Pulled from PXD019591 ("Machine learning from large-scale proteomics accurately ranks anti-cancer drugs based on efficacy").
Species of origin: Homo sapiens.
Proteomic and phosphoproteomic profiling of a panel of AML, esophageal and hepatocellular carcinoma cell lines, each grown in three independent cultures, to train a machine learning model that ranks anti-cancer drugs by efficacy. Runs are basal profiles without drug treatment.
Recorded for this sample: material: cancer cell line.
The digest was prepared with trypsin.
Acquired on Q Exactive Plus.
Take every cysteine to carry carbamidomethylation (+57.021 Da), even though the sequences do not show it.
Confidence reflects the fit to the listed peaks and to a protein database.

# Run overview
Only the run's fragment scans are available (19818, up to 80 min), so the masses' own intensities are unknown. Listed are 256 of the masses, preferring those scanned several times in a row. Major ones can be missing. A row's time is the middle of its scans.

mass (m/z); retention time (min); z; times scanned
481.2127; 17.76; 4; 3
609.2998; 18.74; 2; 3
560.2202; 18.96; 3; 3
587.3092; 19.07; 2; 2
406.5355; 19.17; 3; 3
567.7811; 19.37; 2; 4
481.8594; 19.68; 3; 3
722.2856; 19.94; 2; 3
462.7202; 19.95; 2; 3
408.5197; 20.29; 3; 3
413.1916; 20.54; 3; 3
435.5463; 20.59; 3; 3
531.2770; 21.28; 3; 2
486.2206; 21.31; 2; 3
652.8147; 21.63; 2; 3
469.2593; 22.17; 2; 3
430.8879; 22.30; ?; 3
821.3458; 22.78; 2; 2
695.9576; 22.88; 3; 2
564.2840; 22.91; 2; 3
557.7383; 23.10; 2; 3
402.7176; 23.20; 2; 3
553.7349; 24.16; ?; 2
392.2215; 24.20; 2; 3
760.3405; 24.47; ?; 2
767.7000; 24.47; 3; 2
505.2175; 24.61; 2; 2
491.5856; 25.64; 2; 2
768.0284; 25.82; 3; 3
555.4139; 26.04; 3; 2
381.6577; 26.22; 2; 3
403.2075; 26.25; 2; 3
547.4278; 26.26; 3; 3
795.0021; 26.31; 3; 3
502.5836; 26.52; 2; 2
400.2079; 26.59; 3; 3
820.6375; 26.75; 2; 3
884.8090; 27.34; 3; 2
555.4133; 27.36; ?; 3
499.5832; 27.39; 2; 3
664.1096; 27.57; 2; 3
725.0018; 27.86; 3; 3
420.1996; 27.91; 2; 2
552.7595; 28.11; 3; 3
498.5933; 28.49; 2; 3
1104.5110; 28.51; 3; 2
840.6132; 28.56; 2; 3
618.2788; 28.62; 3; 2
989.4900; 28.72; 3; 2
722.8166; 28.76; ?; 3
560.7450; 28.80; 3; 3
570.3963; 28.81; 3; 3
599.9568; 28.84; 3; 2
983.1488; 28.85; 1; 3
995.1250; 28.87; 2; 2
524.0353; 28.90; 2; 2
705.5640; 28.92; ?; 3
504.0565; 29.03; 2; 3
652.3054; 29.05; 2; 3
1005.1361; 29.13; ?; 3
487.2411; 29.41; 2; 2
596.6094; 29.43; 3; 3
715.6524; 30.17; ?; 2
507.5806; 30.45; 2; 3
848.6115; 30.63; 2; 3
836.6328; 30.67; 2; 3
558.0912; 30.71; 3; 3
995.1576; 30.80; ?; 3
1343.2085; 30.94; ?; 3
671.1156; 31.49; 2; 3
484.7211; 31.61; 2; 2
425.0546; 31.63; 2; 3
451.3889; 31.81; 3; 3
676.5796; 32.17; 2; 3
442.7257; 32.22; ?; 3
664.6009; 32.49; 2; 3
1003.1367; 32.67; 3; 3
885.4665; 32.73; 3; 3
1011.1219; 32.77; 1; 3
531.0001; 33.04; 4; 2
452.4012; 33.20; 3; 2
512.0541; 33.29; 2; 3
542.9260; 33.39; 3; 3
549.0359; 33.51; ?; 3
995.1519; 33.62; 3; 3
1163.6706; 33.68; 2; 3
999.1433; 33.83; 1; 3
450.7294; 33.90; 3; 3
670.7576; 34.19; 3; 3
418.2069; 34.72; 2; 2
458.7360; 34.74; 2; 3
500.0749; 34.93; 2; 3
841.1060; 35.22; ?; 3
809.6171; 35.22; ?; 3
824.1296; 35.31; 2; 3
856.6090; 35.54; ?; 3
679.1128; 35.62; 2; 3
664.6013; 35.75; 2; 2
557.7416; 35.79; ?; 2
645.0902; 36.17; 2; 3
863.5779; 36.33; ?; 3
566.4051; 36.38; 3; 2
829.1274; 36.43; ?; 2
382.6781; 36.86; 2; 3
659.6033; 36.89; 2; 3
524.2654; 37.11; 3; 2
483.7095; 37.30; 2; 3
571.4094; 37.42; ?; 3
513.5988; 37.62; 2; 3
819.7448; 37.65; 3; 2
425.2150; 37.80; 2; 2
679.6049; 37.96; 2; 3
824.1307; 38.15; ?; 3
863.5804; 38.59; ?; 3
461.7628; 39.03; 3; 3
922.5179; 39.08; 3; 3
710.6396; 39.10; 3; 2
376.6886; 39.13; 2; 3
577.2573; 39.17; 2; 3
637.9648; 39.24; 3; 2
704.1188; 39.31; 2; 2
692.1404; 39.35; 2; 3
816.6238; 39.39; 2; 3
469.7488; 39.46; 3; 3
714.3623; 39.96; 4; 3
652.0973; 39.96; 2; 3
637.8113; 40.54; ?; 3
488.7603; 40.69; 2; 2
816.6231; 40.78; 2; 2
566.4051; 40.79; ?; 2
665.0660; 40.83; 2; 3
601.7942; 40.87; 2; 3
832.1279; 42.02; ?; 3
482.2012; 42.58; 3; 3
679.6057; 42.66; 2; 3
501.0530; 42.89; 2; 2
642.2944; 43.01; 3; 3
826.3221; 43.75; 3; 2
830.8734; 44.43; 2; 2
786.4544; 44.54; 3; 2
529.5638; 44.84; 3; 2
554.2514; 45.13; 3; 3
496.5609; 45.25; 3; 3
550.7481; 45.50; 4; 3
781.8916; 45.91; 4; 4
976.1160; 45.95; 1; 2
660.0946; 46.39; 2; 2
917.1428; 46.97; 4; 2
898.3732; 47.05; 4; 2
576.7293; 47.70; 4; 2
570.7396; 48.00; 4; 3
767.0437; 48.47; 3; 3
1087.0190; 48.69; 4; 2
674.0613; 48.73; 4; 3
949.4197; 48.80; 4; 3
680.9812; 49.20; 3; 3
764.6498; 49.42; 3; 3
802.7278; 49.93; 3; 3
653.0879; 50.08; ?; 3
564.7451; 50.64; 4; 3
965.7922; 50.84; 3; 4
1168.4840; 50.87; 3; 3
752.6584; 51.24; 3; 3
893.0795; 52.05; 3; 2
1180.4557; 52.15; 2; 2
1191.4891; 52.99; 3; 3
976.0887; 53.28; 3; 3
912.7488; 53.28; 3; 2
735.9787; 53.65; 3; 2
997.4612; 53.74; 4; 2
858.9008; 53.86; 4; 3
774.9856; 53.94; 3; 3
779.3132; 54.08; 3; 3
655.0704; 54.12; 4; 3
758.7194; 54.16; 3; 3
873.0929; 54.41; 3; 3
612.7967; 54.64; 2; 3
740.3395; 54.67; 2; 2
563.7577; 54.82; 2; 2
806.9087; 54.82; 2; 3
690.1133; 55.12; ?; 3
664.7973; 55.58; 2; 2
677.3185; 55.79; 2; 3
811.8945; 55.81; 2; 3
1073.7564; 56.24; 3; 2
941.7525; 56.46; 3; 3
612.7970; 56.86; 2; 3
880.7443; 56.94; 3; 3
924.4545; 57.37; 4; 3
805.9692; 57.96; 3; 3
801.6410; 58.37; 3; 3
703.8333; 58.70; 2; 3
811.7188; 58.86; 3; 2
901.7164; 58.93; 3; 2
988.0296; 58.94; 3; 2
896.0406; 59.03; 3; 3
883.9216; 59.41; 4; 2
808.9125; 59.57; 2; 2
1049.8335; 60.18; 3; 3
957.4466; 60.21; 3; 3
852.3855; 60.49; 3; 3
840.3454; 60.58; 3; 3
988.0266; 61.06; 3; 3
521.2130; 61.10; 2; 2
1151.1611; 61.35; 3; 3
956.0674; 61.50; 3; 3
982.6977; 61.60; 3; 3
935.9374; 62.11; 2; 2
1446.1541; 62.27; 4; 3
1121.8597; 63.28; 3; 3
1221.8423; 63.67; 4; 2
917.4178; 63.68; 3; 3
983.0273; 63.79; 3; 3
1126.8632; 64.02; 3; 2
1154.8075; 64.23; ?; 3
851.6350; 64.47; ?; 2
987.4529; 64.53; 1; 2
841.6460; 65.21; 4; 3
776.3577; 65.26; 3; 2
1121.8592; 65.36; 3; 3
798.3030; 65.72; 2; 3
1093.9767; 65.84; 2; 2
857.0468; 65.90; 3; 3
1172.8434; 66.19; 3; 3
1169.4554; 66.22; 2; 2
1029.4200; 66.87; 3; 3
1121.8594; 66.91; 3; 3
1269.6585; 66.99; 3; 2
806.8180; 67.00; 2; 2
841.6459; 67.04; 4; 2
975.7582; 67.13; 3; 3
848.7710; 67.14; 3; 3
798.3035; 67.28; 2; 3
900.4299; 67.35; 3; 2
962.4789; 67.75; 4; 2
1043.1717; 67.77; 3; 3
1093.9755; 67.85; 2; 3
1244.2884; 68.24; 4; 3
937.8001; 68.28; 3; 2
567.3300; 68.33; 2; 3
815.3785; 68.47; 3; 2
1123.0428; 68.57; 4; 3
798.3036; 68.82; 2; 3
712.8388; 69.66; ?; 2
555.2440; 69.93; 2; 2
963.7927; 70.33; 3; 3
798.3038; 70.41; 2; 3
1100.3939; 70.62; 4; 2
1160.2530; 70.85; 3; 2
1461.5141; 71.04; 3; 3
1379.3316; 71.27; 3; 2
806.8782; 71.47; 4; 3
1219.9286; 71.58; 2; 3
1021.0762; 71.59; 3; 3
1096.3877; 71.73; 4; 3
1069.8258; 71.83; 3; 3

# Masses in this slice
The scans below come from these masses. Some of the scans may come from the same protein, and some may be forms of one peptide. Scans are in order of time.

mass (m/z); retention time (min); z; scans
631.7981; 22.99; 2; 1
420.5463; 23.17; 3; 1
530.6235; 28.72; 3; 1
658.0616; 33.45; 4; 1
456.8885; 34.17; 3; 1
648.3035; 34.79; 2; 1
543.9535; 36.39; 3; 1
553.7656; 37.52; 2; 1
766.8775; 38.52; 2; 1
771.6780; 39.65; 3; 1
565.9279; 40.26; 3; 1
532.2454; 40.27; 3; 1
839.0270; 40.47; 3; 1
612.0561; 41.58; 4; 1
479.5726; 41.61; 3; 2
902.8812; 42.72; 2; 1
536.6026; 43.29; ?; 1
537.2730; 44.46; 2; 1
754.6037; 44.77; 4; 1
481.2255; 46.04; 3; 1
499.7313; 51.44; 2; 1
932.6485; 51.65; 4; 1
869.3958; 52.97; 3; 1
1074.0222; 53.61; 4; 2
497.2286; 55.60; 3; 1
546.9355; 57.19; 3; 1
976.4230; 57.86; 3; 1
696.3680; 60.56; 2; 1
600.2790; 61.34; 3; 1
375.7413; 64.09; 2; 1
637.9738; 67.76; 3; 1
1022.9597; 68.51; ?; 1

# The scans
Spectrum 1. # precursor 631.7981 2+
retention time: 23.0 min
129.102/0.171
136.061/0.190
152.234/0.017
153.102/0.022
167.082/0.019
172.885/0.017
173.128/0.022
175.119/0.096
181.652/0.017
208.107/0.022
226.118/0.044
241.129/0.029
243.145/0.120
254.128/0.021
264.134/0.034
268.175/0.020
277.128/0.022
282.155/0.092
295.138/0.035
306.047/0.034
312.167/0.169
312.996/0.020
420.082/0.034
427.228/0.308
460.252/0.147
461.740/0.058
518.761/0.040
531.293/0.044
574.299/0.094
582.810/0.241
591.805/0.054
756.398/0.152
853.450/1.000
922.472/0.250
Fragment annotation: {"y1": 175.12, "b2-NH3": 226.12, "b2": 243.15, "b3-H3PO4": 312.17, "y8²⁺": 427.23, "y4": 460.25, "y9-H3PO4²⁺": 461.74, "y10-H3PO4²⁺": 518.76, "y5": 531.29, "precursor-H3PO4²⁺": 582.81, "y7": 756.40, "y8": 853.45, "y9-H3PO4": 922.47}
Matches:
1) KNS(ph)PPQAPSTR | confident

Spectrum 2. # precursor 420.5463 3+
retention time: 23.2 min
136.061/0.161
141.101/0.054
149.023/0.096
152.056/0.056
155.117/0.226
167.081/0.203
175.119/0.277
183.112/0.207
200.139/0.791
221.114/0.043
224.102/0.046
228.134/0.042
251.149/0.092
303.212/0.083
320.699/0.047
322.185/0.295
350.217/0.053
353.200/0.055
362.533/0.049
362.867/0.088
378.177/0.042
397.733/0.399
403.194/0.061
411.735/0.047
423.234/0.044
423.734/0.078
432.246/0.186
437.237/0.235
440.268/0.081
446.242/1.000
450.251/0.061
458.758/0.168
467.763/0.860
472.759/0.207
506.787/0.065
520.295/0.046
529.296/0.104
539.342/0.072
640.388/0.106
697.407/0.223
Fragment annotation: {"y1": 175.12, "a2": 200.14, "b2": 228.13, "y2": 303.21, "y5²⁺": 320.70, "y7²⁺": 397.73, "y8-H3PO4²⁺": 432.25, "y3": 440.27, "y9-H3PO4²⁺": 467.76, "y4": 539.34, "y5": 640.39, "y6": 697.41}
Matches:
1) NIAS(ph)PGTVHKR | confident

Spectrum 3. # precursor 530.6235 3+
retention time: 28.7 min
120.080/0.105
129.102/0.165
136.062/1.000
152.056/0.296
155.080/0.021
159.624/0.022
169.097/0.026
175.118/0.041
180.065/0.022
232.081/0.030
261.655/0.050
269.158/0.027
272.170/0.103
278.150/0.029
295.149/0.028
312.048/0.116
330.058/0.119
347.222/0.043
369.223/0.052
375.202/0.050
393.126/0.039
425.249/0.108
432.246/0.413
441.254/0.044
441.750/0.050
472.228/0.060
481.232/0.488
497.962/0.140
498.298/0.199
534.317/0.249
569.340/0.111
Fragment annotation: {"b2-NH3": 169.10, "y1": 175.12, "b6²⁺": 261.66, "y2": 272.17, "y6²⁺": 347.22, "y3": 369.22, "b5": 425.25, "precursor-H3PO4³⁺": 497.96, "precursor-H3PO4³⁺ isotope": 498.30, "y10-H3PO4²⁺": 534.32}
Matches:
1) KGPAAPPPT(ph)PVKPPR | probable

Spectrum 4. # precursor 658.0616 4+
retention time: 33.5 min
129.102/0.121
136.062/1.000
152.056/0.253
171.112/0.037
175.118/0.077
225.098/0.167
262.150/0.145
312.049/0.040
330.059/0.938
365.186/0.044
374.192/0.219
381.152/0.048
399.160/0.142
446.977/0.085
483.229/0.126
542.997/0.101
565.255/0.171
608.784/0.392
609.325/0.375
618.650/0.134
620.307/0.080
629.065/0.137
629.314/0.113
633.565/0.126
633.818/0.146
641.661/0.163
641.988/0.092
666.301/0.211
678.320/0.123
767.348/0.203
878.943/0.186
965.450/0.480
Fragment annotation: {"y1": 175.12, "b2": 225.10, "y10³⁺": 365.19, "b4-H2O": 381.15, "b4": 399.16, "y9²⁺": 483.23, "y5": 565.26, "y18³⁺": 618.65, "precursor-H3PO4⁴⁺": 633.57, "precursor-H3PO4⁴⁺ isotope": 633.82, "y6": 666.30, "b7-H3PO4": 678.32, "y7": 767.35, "y17²⁺": 878.94, "y9": 965.45}
Matches:
1) HSSSPLS(ph)PGGPTHLTKPTTTSSSER | likely
2) HSSS(ph)PLSPGGPTHLTKPTTTSSSER | unlikely

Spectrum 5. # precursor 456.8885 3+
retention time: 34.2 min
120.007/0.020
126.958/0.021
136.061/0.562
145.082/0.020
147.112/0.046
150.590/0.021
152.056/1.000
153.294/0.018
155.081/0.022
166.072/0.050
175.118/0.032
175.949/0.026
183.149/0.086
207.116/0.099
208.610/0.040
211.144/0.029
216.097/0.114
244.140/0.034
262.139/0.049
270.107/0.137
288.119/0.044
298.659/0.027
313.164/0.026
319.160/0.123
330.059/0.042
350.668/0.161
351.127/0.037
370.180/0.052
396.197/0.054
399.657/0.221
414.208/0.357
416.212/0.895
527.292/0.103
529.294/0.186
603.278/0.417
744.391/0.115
Fragment annotation: {"y1": 147.11, "y4²⁺": 208.61, "b2": 244.14, "y2": 262.14, "internal-PGD": 270.11, "b3-H3PO4": 313.16, "y3": 319.16, "b4-H3PO4": 414.21, "y4": 416.21, "b5-H3PO4": 527.29, "y5": 529.29, "y7": 744.39}
Matches:
1) RSS(ph)TLSQLPGDK | likely
2) RSST(ph)LSQLPGDK | unlikely

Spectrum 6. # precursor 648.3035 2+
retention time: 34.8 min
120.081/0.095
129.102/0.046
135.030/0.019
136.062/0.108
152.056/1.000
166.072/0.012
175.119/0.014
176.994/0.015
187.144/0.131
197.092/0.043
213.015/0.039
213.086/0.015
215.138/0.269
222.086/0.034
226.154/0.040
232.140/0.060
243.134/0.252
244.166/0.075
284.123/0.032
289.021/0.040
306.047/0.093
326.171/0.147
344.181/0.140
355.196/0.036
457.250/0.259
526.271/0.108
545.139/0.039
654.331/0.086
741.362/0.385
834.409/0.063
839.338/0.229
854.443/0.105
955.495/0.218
Fragment annotation: {"y1": 175.12, "a2": 215.14, "y2": 232.14, "b2": 243.13, "b3-H2O": 326.17, "b3": 344.18, "y4": 457.25, "y5-H3PO4": 526.27, "y6-H3PO4": 654.33, "y7-H3PO4": 741.36, "y8-H3PO4": 854.44, "y9-H3PO4": 955.50}
Matches:
1) LETLSQS(ph)PQGR | confident

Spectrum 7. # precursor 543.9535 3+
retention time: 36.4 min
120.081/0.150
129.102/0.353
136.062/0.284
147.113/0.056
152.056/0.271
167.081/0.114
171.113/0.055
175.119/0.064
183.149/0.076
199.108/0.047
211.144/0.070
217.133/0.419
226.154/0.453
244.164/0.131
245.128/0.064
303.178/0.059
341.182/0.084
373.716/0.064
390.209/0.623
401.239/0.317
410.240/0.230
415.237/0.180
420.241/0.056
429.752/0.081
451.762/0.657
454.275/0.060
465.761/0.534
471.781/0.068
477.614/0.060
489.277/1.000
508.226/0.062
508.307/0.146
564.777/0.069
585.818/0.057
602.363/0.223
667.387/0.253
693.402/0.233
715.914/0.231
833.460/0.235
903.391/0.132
Fragment annotation: {"a2": 171.11, "y1": 175.12, "internal-PI-CO": 183.15, "b2": 199.11, "internal-PI": 211.14, "y3": 303.18, "b8-H2O²⁺": 373.72, "y4": 390.21, "y9-H3PO4²⁺": 420.24, "b4": 454.28, "b10-H3PO4²⁺": 465.76, "y5": 489.28, "y6": 602.36, "y14-H3PO4²⁺": 667.39, "b7": 693.40, "y15-H3PO4²⁺": 715.91, "b9-H3PO4": 833.46}
Matches:
1) TPVRPAAAS(ph)PIVSGAR | confident

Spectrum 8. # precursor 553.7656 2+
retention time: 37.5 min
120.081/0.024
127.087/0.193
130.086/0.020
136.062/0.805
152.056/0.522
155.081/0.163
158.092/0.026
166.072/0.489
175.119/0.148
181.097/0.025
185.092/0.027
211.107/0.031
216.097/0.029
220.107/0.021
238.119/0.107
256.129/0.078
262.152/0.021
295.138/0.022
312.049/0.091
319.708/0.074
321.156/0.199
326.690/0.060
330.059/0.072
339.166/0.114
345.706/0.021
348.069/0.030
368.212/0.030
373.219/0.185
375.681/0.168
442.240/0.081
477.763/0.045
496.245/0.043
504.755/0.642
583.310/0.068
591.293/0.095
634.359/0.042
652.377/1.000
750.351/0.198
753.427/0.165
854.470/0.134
Fragment annotation: {"a2": 127.09, "b2": 155.08, "y1-NH3": 158.09, "y1": 175.12, "b3-H2O": 238.12, "b3": 256.13, "y6-H3PO4²⁺": 326.69, "b4-H2O": 339.17, "y3": 373.22, "y6²⁺": 375.68, "y4-H3PO4": 442.24, "y6-H3PO4": 652.38, "y6": 750.35, "y7-H3PO4": 753.43, "y8-H3PO4": 854.47}
Matches:
1) GPTTPLS(ph)PTR | confident

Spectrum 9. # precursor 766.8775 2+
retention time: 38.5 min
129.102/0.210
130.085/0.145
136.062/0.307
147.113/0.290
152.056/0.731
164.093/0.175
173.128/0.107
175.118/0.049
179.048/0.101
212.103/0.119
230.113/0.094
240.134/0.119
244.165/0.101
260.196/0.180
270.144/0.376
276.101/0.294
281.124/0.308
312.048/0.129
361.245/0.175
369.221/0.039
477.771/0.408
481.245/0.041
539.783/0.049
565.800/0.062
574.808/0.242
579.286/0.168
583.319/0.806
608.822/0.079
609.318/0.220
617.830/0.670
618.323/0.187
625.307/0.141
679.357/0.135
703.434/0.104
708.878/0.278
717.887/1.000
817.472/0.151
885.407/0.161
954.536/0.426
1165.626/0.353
Fragment annotation: {"y1-H2O": 129.10, "y1-NH3": 130.09, "y1": 147.11, "a2": 173.13, "internal-PN": 212.10, "internal-QT": 230.11, "y2": 260.20, "b3-H3PO4": 270.14, "y3": 361.25, "y8²⁺": 477.77, "b5-H3PO4": 481.25, "y10-NH3²⁺": 574.81, "y10²⁺": 583.32, "y11-H3PO4²⁺": 617.83, "y6": 703.43, "precursor-H3PO4²⁺": 717.89, "y7": 817.47, "y8": 954.54, "y10": 1165.63}
Matches:
1) SLS(ph)PNHNTLQTLK | confident

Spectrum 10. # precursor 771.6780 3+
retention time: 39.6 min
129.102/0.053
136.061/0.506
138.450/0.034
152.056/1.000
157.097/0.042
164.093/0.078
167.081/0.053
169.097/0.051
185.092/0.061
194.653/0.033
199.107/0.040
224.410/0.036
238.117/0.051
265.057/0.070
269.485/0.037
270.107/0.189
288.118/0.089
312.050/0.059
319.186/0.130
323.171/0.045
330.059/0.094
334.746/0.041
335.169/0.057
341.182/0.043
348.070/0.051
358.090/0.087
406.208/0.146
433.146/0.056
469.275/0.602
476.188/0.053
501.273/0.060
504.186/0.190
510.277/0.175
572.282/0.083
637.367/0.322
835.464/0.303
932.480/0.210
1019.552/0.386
Fragment annotation: {"y1-H2O": 129.10, "internal-PS-CO": 157.10, "internal-PS-H2O": 167.08, "internal-AP": 169.10, "internal-PS": 185.09, "internal-PT": 199.11, "internal-S(ph)P": 265.06, "b3-H2O": 270.11, "b3": 288.12, "y6²⁺": 319.19, "internal-PPQ": 323.17, "internal-PAS(ph)P": 433.15, "y4": 469.28, "y10-H2O²⁺": 501.27, "internal-PAS(ph)PA": 504.19, "y10²⁺": 510.28, "y6": 637.37, "y8": 835.46, "y10": 1019.55}
Matches:
1) ESAAPAS(ph)PAPS(ph)PAPSPTPAPPQK | possible

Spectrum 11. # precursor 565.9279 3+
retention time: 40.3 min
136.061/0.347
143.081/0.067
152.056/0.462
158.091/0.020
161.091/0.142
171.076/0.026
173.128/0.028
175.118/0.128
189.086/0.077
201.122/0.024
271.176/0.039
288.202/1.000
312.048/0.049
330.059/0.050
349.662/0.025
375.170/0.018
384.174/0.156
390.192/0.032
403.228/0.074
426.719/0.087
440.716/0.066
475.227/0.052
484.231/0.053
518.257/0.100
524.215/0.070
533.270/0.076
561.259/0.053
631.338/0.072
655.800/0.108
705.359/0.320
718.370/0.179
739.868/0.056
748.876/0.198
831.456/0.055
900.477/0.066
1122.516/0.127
Fragment annotation: {"y1-NH3": 158.09, "a2": 161.09, "b2-H2O": 171.08, "internal-LS-CO": 173.13, "y1": 175.12, "b2": 189.09, "internal-LS": 201.12, "y2-NH3": 271.18, "y2": 288.20, "b6²⁺": 349.66, "b7-H3PO4²⁺": 384.17, "y3": 403.23, "b8-H3PO4²⁺": 440.72, "b9-H3PO4²⁺": 484.23, "y4": 518.26, "b9-H2O²⁺": 524.22, "precursor-H3PO4³⁺": 533.27, "b5": 561.26, "y5": 631.34, "b12-H3PO4²⁺": 655.80, "y12-H3PO4²⁺": 705.36, "y6": 718.37, "y13-H3PO4²⁺": 748.88, "y7": 831.46, "y8-H3PO4": 900.48}
Matches:
1) TSTDRHS(ph)LSLDDIR | confident

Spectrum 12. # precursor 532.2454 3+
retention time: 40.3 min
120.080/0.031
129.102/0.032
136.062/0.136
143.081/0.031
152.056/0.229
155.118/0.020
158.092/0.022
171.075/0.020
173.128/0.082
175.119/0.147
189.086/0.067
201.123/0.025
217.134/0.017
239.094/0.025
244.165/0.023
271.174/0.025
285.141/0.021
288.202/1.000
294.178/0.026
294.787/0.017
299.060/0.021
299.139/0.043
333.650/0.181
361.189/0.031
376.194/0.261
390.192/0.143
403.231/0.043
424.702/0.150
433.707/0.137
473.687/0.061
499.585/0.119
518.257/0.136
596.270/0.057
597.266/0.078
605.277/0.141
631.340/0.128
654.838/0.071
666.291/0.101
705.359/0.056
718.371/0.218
Compared with scan 11, this peptide measures about 101.05 Da lighter. Shared peaks include that scan's y1, y2, y3, y4, y5 and y6. Shifted by that mass, divided by the ion's charge: scan 11's b6²⁺ to 299.14 (b5²⁺ here).
Fragment annotation: {"y1-NH3": 158.09, "b2-H2O": 171.08, "internal-LS-CO": 173.13, "y1": 175.12, "b2": 189.09, "internal-LS": 201.12, "y2-NH3": 271.17, "y2": 288.20, "b5²⁺": 299.14, "b6-H3PO4²⁺": 333.65, "b7-H3PO4²⁺": 390.19, "y3": 403.23, "b8-H3PO4²⁺": 433.71, "b8-H2O²⁺": 473.69, "precursor-H3PO4³⁺": 499.59, "y4": 518.26, "b11-H3PO4²⁺": 605.28, "y5": 631.34, "y11-H3PO4²⁺": 654.84, "b6-H3PO4": 666.29, "y12-H3PO4²⁺": 705.36, "y6": 718.37}
Matches:
1) STDRHS(ph)LSLDDIR | confident

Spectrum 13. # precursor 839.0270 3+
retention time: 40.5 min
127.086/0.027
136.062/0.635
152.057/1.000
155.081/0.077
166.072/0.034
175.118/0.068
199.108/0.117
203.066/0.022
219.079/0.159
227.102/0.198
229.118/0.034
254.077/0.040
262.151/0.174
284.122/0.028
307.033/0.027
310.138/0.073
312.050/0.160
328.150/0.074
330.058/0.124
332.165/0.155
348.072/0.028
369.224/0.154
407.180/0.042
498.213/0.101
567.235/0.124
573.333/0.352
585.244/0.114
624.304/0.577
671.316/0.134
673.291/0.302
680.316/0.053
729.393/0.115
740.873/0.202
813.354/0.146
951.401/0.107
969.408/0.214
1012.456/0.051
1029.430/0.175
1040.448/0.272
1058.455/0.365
Fragment annotation: {"y1": 175.12, "y2": 262.15, "b6-H2O²⁺": 284.12, "internal-PET-H2O": 310.14, "internal-PET": 328.15, "b8²⁺": 407.18, "b5": 498.21, "b6-H2O": 567.24, "y5": 573.33, "b6": 585.24, "b7-H2O": 680.32, "y7-H3PO4": 729.39, "b8": 813.35, "b10-H2O": 969.41, "y9": 1029.43, "b11-H2O": 1040.45, "b11": 1058.46}
Matches:
1) HTGMASIDSSAPETTSDSS(ph)PTLSR | likely
2) HTGMASIDSSAPETTSDS(ph)SPTLSR | unlikely

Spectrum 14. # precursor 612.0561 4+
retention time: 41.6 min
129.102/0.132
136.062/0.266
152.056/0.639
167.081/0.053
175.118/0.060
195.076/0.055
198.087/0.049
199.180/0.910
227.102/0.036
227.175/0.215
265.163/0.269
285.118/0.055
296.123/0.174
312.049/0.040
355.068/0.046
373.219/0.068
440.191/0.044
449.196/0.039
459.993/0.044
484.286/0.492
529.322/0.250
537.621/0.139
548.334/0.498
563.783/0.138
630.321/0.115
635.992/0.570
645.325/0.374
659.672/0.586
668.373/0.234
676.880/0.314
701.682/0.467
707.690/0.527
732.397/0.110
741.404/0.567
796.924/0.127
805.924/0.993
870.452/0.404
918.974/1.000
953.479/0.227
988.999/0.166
Fragment annotation: {"y1": 175.12, "a2": 199.18, "internal-PE": 227.10, "b2": 227.18, "y4²⁺": 265.16, "y3": 373.22, "y8²⁺": 484.29, "y4": 529.32, "y13³⁺": 537.62, "y9²⁺": 548.33, "y11-NH3²⁺": 668.37, "y11²⁺": 676.88, "y12-H2O²⁺": 732.40, "y12²⁺": 741.40, "y13-H2O²⁺": 796.92, "y13²⁺": 805.92, "y14²⁺": 870.45, "y15²⁺": 918.97, "y16-H3PO4²⁺": 953.48, "y17-H3PO4²⁺": 989.00}
Matches:
1) ILGSAS(ph)PEEEQEKPILDRPTR | confident

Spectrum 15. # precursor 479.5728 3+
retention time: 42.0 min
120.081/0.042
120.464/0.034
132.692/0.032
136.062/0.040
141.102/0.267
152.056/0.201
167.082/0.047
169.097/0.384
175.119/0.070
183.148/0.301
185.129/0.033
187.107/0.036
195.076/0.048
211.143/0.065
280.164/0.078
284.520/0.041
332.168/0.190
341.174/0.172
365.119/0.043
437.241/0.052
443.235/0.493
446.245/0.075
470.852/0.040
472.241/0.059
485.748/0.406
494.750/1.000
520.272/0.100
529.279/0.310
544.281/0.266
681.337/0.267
Fragment annotation: {"a2": 141.10, "b2": 169.10, "y1": 175.12, "internal-PL-CO": 183.15, "internal-PL": 211.14, "y6-H2O²⁺": 332.17, "y6²⁺": 341.17, "y8-H2O²⁺": 437.24, "y4": 443.24, "y8²⁺": 446.25, "y10-H3PO4²⁺": 529.28, "y5": 544.28, "y6": 681.34}
Matches:
1) APLPS(ph)PLHTPGNR | confident

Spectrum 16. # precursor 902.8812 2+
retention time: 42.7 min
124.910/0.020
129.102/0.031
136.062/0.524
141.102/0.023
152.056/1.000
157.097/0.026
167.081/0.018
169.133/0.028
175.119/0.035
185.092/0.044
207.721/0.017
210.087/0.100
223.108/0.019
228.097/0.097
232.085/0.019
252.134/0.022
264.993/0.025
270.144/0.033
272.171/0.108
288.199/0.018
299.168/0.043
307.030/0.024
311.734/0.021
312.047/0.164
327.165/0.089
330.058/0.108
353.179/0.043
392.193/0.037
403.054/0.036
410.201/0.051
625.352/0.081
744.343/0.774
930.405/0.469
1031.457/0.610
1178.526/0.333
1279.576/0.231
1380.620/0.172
Fragment annotation: {"y1": 175.12, "b3-H3PO4": 228.10, "y2": 272.17, "b4-H3PO4": 327.17, "y6": 744.34, "y8": 930.41, "y9": 1031.46, "y10": 1178.53, "y11": 1279.58, "y12": 1380.62}
Matches:
1) ASS(ph)VTTFTGEPNTCPR | likely
2) AS(ph)SVTTFTGEPNTCPR | unlikely

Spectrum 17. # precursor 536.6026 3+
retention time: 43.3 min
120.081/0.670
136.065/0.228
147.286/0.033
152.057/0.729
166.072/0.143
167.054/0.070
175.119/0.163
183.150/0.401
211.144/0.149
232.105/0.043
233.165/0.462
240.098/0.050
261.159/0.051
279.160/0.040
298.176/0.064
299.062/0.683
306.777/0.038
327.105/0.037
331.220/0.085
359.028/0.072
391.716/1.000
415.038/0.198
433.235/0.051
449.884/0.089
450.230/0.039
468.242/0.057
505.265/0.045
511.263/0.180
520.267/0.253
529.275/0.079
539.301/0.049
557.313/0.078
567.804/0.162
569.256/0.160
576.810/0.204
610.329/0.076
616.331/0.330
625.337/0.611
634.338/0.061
Fragment annotation: {"imm. F": 120.08, "y1": 175.12, "internal-LP-CO": 183.15, "internal-LP": 211.14, "a2": 233.17, "b2": 261.16, "y4²⁺": 279.16, "internal-PIS": 298.18, "y2": 331.22, "y6²⁺": 391.72, "y7-H3PO4²⁺": 433.24, "y11³⁺": 449.88, "internal-QPER": 511.26, "y9-H3PO4²⁺": 520.27, "y4-H2O": 539.30, "y4": 557.31, "y9²⁺": 569.26, "y10-H3PO4²⁺": 576.81, "y11-H3PO4²⁺": 625.34}
Matches:
1) FLPISST(ph)PQPERR | likely
2) FLPIS(ph)STPQPERR | unlikely
3) FLPISS(ph)TPQPERR | unlikely

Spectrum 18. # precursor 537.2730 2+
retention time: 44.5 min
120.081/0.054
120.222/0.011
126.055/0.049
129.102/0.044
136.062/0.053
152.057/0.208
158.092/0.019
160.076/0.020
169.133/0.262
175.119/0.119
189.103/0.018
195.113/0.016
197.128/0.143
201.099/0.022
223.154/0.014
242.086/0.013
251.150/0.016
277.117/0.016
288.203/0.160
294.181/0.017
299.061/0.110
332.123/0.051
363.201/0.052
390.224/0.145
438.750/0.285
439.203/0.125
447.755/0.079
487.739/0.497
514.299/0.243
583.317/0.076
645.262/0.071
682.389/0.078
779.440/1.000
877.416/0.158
Fragment annotation: {"y1-NH3": 158.09, "a2": 169.13, "y1": 175.12, "internal-PP": 195.11, "b2": 197.13, "y2": 288.20, "b3": 294.18, "y7-H3PO4²⁺": 390.22, "y8-H3PO4²⁺": 438.75, "y8²⁺": 487.74, "y4": 514.30, "y5-H3PO4": 583.32, "y6-H3PO4": 682.39, "y7-H3PO4": 779.44, "y7": 877.42}
Matches:
1) VPPVS(ph)PELR | confident

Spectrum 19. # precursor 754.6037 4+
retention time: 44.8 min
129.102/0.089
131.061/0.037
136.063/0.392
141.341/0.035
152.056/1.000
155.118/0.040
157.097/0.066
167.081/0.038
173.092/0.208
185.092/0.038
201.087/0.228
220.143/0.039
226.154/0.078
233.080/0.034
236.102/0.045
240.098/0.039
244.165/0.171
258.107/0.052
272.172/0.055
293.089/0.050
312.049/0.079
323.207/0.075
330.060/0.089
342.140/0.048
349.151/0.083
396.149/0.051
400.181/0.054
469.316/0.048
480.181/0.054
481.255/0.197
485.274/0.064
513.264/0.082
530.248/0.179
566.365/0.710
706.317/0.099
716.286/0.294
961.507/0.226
Fragment annotation: {"y1-H2O": 129.10, "internal-PS-CO": 157.10, "internal-PS-H2O": 167.08, "a2": 173.09, "internal-PS": 185.09, "b2": 201.09, "y2-H2O": 226.15, "internal-EQ-H2O": 240.10, "y2": 244.17, "internal-EQ": 258.11, "internal-PPK": 323.21, "internal-PSSAG": 400.18, "y4": 469.32, "y10-H3PO4²⁺": 481.26, "internal-PSSAGI": 513.26, "y10²⁺": 530.25, "y5": 566.37, "y14-NH3²⁺": 706.32, "b9-H2O": 716.29, "y10-H3PO4": 961.51}
Matches:
1) AESSSGGGTVPSSAGILEQGPSPGDGS(ph)PPKPK | possible

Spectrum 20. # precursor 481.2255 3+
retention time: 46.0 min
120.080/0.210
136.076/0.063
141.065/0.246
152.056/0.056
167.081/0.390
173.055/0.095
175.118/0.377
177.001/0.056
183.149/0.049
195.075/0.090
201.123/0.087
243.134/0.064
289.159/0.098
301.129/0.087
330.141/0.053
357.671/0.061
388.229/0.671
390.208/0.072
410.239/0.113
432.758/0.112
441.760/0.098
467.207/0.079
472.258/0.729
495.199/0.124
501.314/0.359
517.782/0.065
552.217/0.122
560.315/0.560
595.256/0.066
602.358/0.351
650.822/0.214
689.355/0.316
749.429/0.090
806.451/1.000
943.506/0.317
Fragment annotation: {"imm. F": 120.08, "imm. Y": 136.08, "b2-H3PO4": 141.07, "y1": 175.12, "y2": 289.16, "internal-YH": 301.13, "y3": 388.23, "y8²⁺": 472.26, "y4": 501.31, "b6-H3PO4": 595.26, "y5": 602.36, "y6": 749.43, "y7": 806.45, "y8": 943.51}
Matches:
1) AS(ph)PYHGFTIVNR | confident

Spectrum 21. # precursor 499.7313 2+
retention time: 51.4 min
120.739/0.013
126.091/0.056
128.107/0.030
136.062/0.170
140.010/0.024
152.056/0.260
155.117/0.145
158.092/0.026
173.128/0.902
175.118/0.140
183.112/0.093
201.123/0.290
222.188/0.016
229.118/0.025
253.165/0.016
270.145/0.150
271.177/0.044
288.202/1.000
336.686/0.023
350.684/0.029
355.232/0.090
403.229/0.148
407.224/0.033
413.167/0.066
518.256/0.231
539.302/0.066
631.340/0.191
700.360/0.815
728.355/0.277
Compared with scan 12, the neutral mass is about 596.27 Da lighter. Recurring here: scan 12's y1, y2, y3, y4 and y5.
Fragment annotation: {"y1-NH3": 158.09, "a2": 173.13, "y1": 175.12, "b2-H2O": 183.11, "b2": 201.12, "internal-LD": 229.12, "b3-H3PO4": 270.15, "y2-NH3": 271.18, "y2": 288.20, "y6-H3PO4²⁺": 350.68, "y3": 403.23, "y7-H3PO4²⁺": 407.22, "y4": 518.26, "y5": 631.34, "y6-H3PO4": 700.36}
Matches:
1) SLS(ph)LDDIR | confident

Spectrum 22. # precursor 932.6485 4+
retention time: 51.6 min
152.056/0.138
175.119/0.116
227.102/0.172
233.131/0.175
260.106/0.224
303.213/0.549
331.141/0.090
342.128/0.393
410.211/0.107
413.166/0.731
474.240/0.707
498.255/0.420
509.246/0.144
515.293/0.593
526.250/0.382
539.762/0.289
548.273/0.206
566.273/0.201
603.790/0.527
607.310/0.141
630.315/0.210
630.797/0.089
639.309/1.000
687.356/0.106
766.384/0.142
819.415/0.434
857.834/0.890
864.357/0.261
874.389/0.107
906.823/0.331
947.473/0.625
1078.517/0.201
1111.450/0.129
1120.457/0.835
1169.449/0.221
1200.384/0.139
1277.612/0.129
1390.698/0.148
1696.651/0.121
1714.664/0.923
Fragment annotation: {"y1": 175.12, "internal-PE": 227.10, "a2": 233.13, "internal-QM": 260.11, "y2": 303.21, "internal-MQA": 331.14, "internal-PED": 342.13, "b8²⁺": 410.21, "internal-PEDA": 413.17, "b9²⁺": 474.24, "y4": 515.29, "internal-PEDAI": 526.25, "b10²⁺": 539.76, "b5": 566.27, "b11²⁺": 603.79, "y5": 630.32, "b12-NH3²⁺": 630.80, "b12²⁺": 639.31, "b8": 819.42, "y15-H3PO4²⁺": 857.83, "y7": 874.39, "y15²⁺": 906.82, "b9": 947.47, "b10": 1078.52, "y20-H3PO4²⁺": 1120.46, "y20²⁺": 1169.45, "b12": 1277.61, "b13": 1390.70, "y15-H3PO4": 1714.66}
Matches:
1) M(ox)LPHAPGVQMQAIPEDAIPEES(ph)GDEDEDDPDKR | probable

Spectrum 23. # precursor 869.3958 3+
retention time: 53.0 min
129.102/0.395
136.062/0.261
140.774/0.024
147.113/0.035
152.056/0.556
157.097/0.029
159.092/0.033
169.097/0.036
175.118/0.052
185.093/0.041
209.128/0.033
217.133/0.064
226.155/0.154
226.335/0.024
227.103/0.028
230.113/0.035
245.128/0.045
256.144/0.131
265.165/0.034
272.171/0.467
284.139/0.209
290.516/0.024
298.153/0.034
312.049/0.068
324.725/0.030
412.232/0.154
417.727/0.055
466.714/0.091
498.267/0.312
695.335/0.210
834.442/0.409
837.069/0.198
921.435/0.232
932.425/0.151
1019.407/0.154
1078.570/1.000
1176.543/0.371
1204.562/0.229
Fragment annotation: {"internal-PS-CO": 157.10, "imm. W": 159.09, "internal-PA": 169.10, "y1": 175.12, "internal-PS": 185.09, "b2-NH3": 209.13, "internal-PF-CO": 217.13, "b2": 226.16, "internal-PE": 227.10, "internal-PF": 245.13, "internal-PW-CO": 256.14, "y2": 272.17, "internal-PW": 284.14, "internal-PWK": 412.23, "y8-H3PO4²⁺": 417.73, "y8²⁺": 466.71, "y4": 498.27, "b7-H3PO4": 695.34, "y8-H3PO4": 834.44, "b9-H3PO4": 921.44, "y8": 932.43, "b9": 1019.41, "y10-H3PO4": 1078.57, "y10": 1176.54, "b11-H3PO4": 1204.56}
Matches:
1) KPS(ph)PSESPEPWKPFPAVS(ph)PEPR | possible
2) KPSPSES(ph)PEPWKPFPAVS(ph)PEPR | unlikely
3) KPSPS(ph)ESPEPWKPFPAVS(ph)PEPR | unlikely

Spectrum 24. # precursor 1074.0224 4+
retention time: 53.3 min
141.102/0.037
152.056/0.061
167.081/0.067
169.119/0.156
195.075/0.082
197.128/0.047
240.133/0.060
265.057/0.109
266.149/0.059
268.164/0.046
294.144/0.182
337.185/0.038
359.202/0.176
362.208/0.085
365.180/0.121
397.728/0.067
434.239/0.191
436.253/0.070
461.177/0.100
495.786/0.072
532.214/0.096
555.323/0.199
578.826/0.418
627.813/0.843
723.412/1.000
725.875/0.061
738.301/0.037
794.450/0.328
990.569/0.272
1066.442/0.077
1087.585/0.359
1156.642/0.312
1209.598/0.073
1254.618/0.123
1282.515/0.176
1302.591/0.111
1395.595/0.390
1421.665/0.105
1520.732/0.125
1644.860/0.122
Fragment annotation: none
Matches: not identified

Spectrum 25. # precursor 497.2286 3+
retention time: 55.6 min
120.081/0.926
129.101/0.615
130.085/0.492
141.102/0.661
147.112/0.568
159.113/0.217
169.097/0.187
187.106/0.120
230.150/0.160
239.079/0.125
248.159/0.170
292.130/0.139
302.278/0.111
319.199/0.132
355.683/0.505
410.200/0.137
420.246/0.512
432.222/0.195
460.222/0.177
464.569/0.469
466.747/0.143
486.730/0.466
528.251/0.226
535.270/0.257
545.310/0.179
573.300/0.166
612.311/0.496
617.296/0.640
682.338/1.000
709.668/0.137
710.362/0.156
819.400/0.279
Fragment annotation: {"imm. F": 120.08, "y1-H2O": 129.10, "y1-NH3": 130.09, "y1": 147.11, "internal-VS-CO": 159.11, "b2-H3PO4": 169.10, "internal-VS": 187.11, "y2-H2O": 230.15, "a2": 239.08, "y2": 248.16, "internal-SGF": 292.13, "y3": 319.20, "b7-H3PO4²⁺": 355.68, "y7²⁺": 410.20, "y4": 420.25, "b5-H3PO4": 460.22, "precursor-H3PO4³⁺": 464.57, "y8²⁺": 466.75, "b9-H3PO4²⁺": 486.73, "y5": 535.27, "b6-H3PO4": 573.30, "y11²⁺": 612.31, "y6": 682.34, "b7-H3PO4": 710.36, "y7": 819.40}
Matches:
1) S(ph)VSGFLHFDTATK | probable

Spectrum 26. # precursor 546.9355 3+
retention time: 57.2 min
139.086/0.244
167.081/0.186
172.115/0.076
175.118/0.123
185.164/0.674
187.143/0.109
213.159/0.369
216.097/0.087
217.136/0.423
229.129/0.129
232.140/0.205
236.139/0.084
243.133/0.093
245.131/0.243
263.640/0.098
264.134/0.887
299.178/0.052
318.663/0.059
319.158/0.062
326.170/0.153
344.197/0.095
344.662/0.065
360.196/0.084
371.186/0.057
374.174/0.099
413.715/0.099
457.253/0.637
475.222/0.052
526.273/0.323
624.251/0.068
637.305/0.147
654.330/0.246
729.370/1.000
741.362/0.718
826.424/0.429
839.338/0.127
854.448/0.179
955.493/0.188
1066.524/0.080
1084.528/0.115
Compared with scan 6, this peptide measures about 343.19 Da heavier. Recurring here: scan 6's y1, y2 and y4.
Fragment annotation: {"y1": 175.12, "a2": 185.16, "b2": 213.16, "internal-SQ": 216.10, "internal-ML-CO": 217.14, "y4²⁺": 229.13, "y2": 232.14, "internal-LE": 243.13, "internal-ML": 245.13, "y5-H3PO4²⁺": 263.64, "b3": 344.20, "y3": 360.20, "y7-H3PO4²⁺": 371.19, "internal-MLE": 374.17, "y4": 457.25, "internal-MLET": 475.22, "y5-H3PO4": 526.27, "y5": 624.25, "y6-H3PO4": 654.33, "y7-H3PO4": 741.36, "y7": 839.34, "y8-H3PO4": 854.45, "y9-H3PO4": 955.49, "y10-H3PO4": 1084.53}
Matches:
1) LVMLETLSQS(ph)PQGR | confident

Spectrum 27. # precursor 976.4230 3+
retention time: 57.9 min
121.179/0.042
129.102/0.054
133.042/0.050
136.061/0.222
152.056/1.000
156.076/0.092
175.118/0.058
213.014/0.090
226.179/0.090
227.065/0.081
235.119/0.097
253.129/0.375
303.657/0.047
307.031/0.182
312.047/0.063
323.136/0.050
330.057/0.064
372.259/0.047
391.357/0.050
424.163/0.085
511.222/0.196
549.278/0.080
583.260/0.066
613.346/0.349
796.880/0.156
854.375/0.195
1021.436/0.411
Fragment annotation: {"imm. C(cam)": 133.04, "y1": 156.08, "y2-H2O": 235.12, "y2": 253.13, "y9²⁺": 511.22, "y5": 583.26, "y9": 1021.44}
Matches:
1) LSCLFAGPHSTLT(ph)PPCSPPEDGLCPH | unlikely
2) LSCLFAGPHSTLTPPCS(ph)PPEDGLCPH | unlikely
3) LSCLFAGPHS(ph)TLTPPCSPPEDGLCPH | unlikely
4) LS(ph)CLFAGPHSTLTPPCSPPEDGLCPH | unlikely

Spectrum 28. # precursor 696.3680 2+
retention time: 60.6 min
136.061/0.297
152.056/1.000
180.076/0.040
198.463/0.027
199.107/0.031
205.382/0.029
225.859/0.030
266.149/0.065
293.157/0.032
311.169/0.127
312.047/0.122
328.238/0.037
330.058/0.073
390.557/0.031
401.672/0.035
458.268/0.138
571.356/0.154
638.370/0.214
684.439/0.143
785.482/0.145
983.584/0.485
Fragment annotation: {"b3-H3PO4": 311.17, "y4": 458.27, "y5": 571.36, "y6": 684.44, "y7": 785.48, "y9": 983.58}
Matches:
1) QS(ph)LPTTLLSPVR | probable

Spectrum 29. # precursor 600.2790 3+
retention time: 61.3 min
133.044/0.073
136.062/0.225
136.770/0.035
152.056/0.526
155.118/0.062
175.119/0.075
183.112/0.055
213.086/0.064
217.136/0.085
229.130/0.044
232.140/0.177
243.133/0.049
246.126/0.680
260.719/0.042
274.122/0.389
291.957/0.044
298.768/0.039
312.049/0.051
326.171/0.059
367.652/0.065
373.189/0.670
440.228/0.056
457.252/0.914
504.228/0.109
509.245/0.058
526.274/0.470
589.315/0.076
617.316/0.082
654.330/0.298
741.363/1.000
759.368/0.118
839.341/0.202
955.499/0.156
Against scan 26, this peptide measures about 160.03 Da heavier. Shared peaks include that scan's y1, y2, y4, y4²⁺ and y7. Moved by the same mass: that scan's b2 to 373.19 (b3 here), b3 to 504.23 (b4 here).
Fragment annotation: {"a1": 133.04, "y1": 175.12, "y4²⁺": 229.13, "y2": 232.14, "internal-LE": 243.13, "a2": 246.13, "b2": 274.12, "y6-H2O²⁺": 367.65, "b3": 373.19, "y4-NH3": 440.23, "y4": 457.25, "b4": 504.23, "y5-H3PO4": 526.27, "a5": 589.32, "b5": 617.32, "y6-H3PO4": 654.33, "y7-H3PO4": 741.36, "y7": 839.34, "y9-H3PO4": 955.50}
Matches:
1) CLVMLETLSQS(ph)PQGR | confident

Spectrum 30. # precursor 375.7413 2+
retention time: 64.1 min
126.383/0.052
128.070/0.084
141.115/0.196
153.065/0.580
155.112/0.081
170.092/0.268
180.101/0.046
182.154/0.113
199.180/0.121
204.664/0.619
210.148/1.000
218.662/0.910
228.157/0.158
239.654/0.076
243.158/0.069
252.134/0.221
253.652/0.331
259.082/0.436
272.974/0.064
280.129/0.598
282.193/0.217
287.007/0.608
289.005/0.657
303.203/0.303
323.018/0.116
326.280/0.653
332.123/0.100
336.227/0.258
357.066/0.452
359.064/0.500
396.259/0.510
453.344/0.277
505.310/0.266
Fragment annotation: none
Matches: not identified

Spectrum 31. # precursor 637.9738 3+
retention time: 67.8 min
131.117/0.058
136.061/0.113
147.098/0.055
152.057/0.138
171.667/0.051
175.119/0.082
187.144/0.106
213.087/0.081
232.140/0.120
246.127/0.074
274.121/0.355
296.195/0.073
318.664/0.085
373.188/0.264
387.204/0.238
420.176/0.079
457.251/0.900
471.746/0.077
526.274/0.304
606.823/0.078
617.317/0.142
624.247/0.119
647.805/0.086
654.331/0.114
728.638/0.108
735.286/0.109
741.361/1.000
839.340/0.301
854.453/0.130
Compared with scan 29, this peptide measures about 113.08 Da heavier. The peaks in common include that scan's y1, y2, y4 and y7. Moved by the same mass: that scan's b2 to 387.20 (b3 here), b4 to 617.32 (b5 here).
Fragment annotation: {"y1": 175.12, "y2": 232.14, "a2": 246.13, "b2": 274.12, "internal-CLV": 373.19, "b3": 387.20, "y7²⁺": 420.18, "y4": 457.25, "y5-H3PO4": 526.27, "b5": 617.32, "y5": 624.25, "y6-H3PO4": 654.33, "y6-NH3": 735.29, "y7-H3PO4": 741.36, "y7": 839.34, "y8-H3PO4": 854.45}
Matches:
1) ICLVMLETLSQS(ph)PQGR | confident

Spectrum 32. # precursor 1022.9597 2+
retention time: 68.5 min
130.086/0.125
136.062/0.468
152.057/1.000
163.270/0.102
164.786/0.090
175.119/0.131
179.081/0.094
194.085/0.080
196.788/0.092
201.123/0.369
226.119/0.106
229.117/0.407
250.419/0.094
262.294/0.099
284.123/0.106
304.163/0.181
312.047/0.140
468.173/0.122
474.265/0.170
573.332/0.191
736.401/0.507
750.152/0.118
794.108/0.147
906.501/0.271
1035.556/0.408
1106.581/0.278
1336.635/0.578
Fragment annotation: {"y1": 175.12, "a2": 201.12, "b2": 229.12, "y2": 304.16, "y4": 474.27, "y5": 573.33, "y6": 736.40, "y8": 906.50, "y9": 1035.56, "y10": 1106.58, "y12": 1336.64}
Matches:
1) DLVDS(ph)VDDAEGLYVAVER | confident

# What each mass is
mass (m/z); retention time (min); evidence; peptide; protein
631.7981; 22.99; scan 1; KNS(ph)PPQAPSTR; STK11IP
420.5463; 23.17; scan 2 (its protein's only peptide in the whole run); NIAS(ph)PGTVHKR; SNRK (rests on one peptide)
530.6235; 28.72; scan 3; KGPAAPPPT(ph)PVKPPR; CAVIN3
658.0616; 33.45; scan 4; HSSSPLS(ph)PGGPTHLTKPTTTSSSER (site uncertain); NCOR2
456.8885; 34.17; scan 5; RSS(ph)TLSQLPGDK (site uncertain); SPAG9
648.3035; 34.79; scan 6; LETLSQS(ph)PQGR; PCBP1
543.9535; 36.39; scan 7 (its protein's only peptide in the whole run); TPVRPAAAS(ph)PIVSGAR; KDM2A (rests on one peptide)
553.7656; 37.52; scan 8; GPTTPLS(ph)PTR; LMNB1
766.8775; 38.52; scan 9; SLS(ph)PNHNTLQTLK; MYCBP2
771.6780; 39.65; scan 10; ESAAPAS(ph)PAPS(ph)PAPSPTPAPPQK (uncertain); MAP7D1, if the peptide is right
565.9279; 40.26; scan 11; TSTDRHS(ph)LSLDDIR; FRMD6
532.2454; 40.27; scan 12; STDRHS(ph)LSLDDIR; FRMD6
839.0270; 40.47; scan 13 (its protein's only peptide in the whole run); HTGMASIDSSAPETTSDSS(ph)PTLSR (site uncertain); ZSWIM8 (rests on one peptide)
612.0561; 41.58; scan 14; ILGSAS(ph)PEEEQEKPILDRPTR; SZRD1
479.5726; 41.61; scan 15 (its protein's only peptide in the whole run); APLPS(ph)PLHTPGNR; C8orf58 (rests on one peptide)
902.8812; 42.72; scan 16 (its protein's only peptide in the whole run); ASS(ph)VTTFTGEPNTCPR (site uncertain); CRIP2 (rests on one peptide)
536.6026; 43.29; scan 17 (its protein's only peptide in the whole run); FLPISST(ph)PQPERR (site uncertain); SPIRE1 (rests on one peptide)
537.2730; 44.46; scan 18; VPPVS(ph)PELR; CHAMP1
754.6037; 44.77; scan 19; AESSSGGGTVPSSAGILEQGPSPGDGS(ph)PPKPK (uncertain); ARHGAP17, if the peptide is right
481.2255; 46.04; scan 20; AS(ph)PYHGFTIVNR; DCP1A
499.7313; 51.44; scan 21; SLS(ph)LDDIR; FRMD6
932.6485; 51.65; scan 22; M(ox)LPHAPGVQMQAIPEDAIPEES(ph)GDEDEDDPDKR; HDAC1
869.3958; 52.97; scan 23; KPS(ph)PSESPEPWKPFPAVS(ph)PEPR (site uncertain); CHAMP1
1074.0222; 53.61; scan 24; unknown; -
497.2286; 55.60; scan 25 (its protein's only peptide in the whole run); S(ph)VSGFLHFDTATK; NUP205 (rests on one peptide)
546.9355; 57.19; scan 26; LVMLETLSQS(ph)PQGR; PCBP1
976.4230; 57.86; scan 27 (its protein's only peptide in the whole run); LSCLFAGPHSTLT(ph)PPCSPPEDGLCPH (only a guess); SNX8, if the peptide is right (rests on one peptide)
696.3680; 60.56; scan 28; QS(ph)LPTTLLSPVR; ITPRID2
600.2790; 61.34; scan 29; CLVMLETLSQS(ph)PQGR; PCBP1
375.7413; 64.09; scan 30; unknown; -
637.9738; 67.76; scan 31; ICLVMLETLSQS(ph)PQGR; PCBP1
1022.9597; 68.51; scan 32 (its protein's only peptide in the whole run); DLVDS(ph)VDDAEGLYVAVER; ATG14 (rests on one peptide)

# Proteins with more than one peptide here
- Scans 6, 26, 29 and 31: 4 peptides of Poly(rC)-binding protein 1 (PCBP1, Q15365). These scans cover residues 162-177 of its 356 residues.
- Scans 11, 12 and 21: 3 peptides of FERM domain-containing protein 6 (FRMD6, Q96NE9). These scans cover residues 536-549 of its 622 residues.
- Scans 18 and 23: 2 peptides of Chromosome alignment-maintaining phosphoprotein 1 (CHAMP1, Q96JM3). These scans cover residues 280-301 and 412-420 of its 812 residues.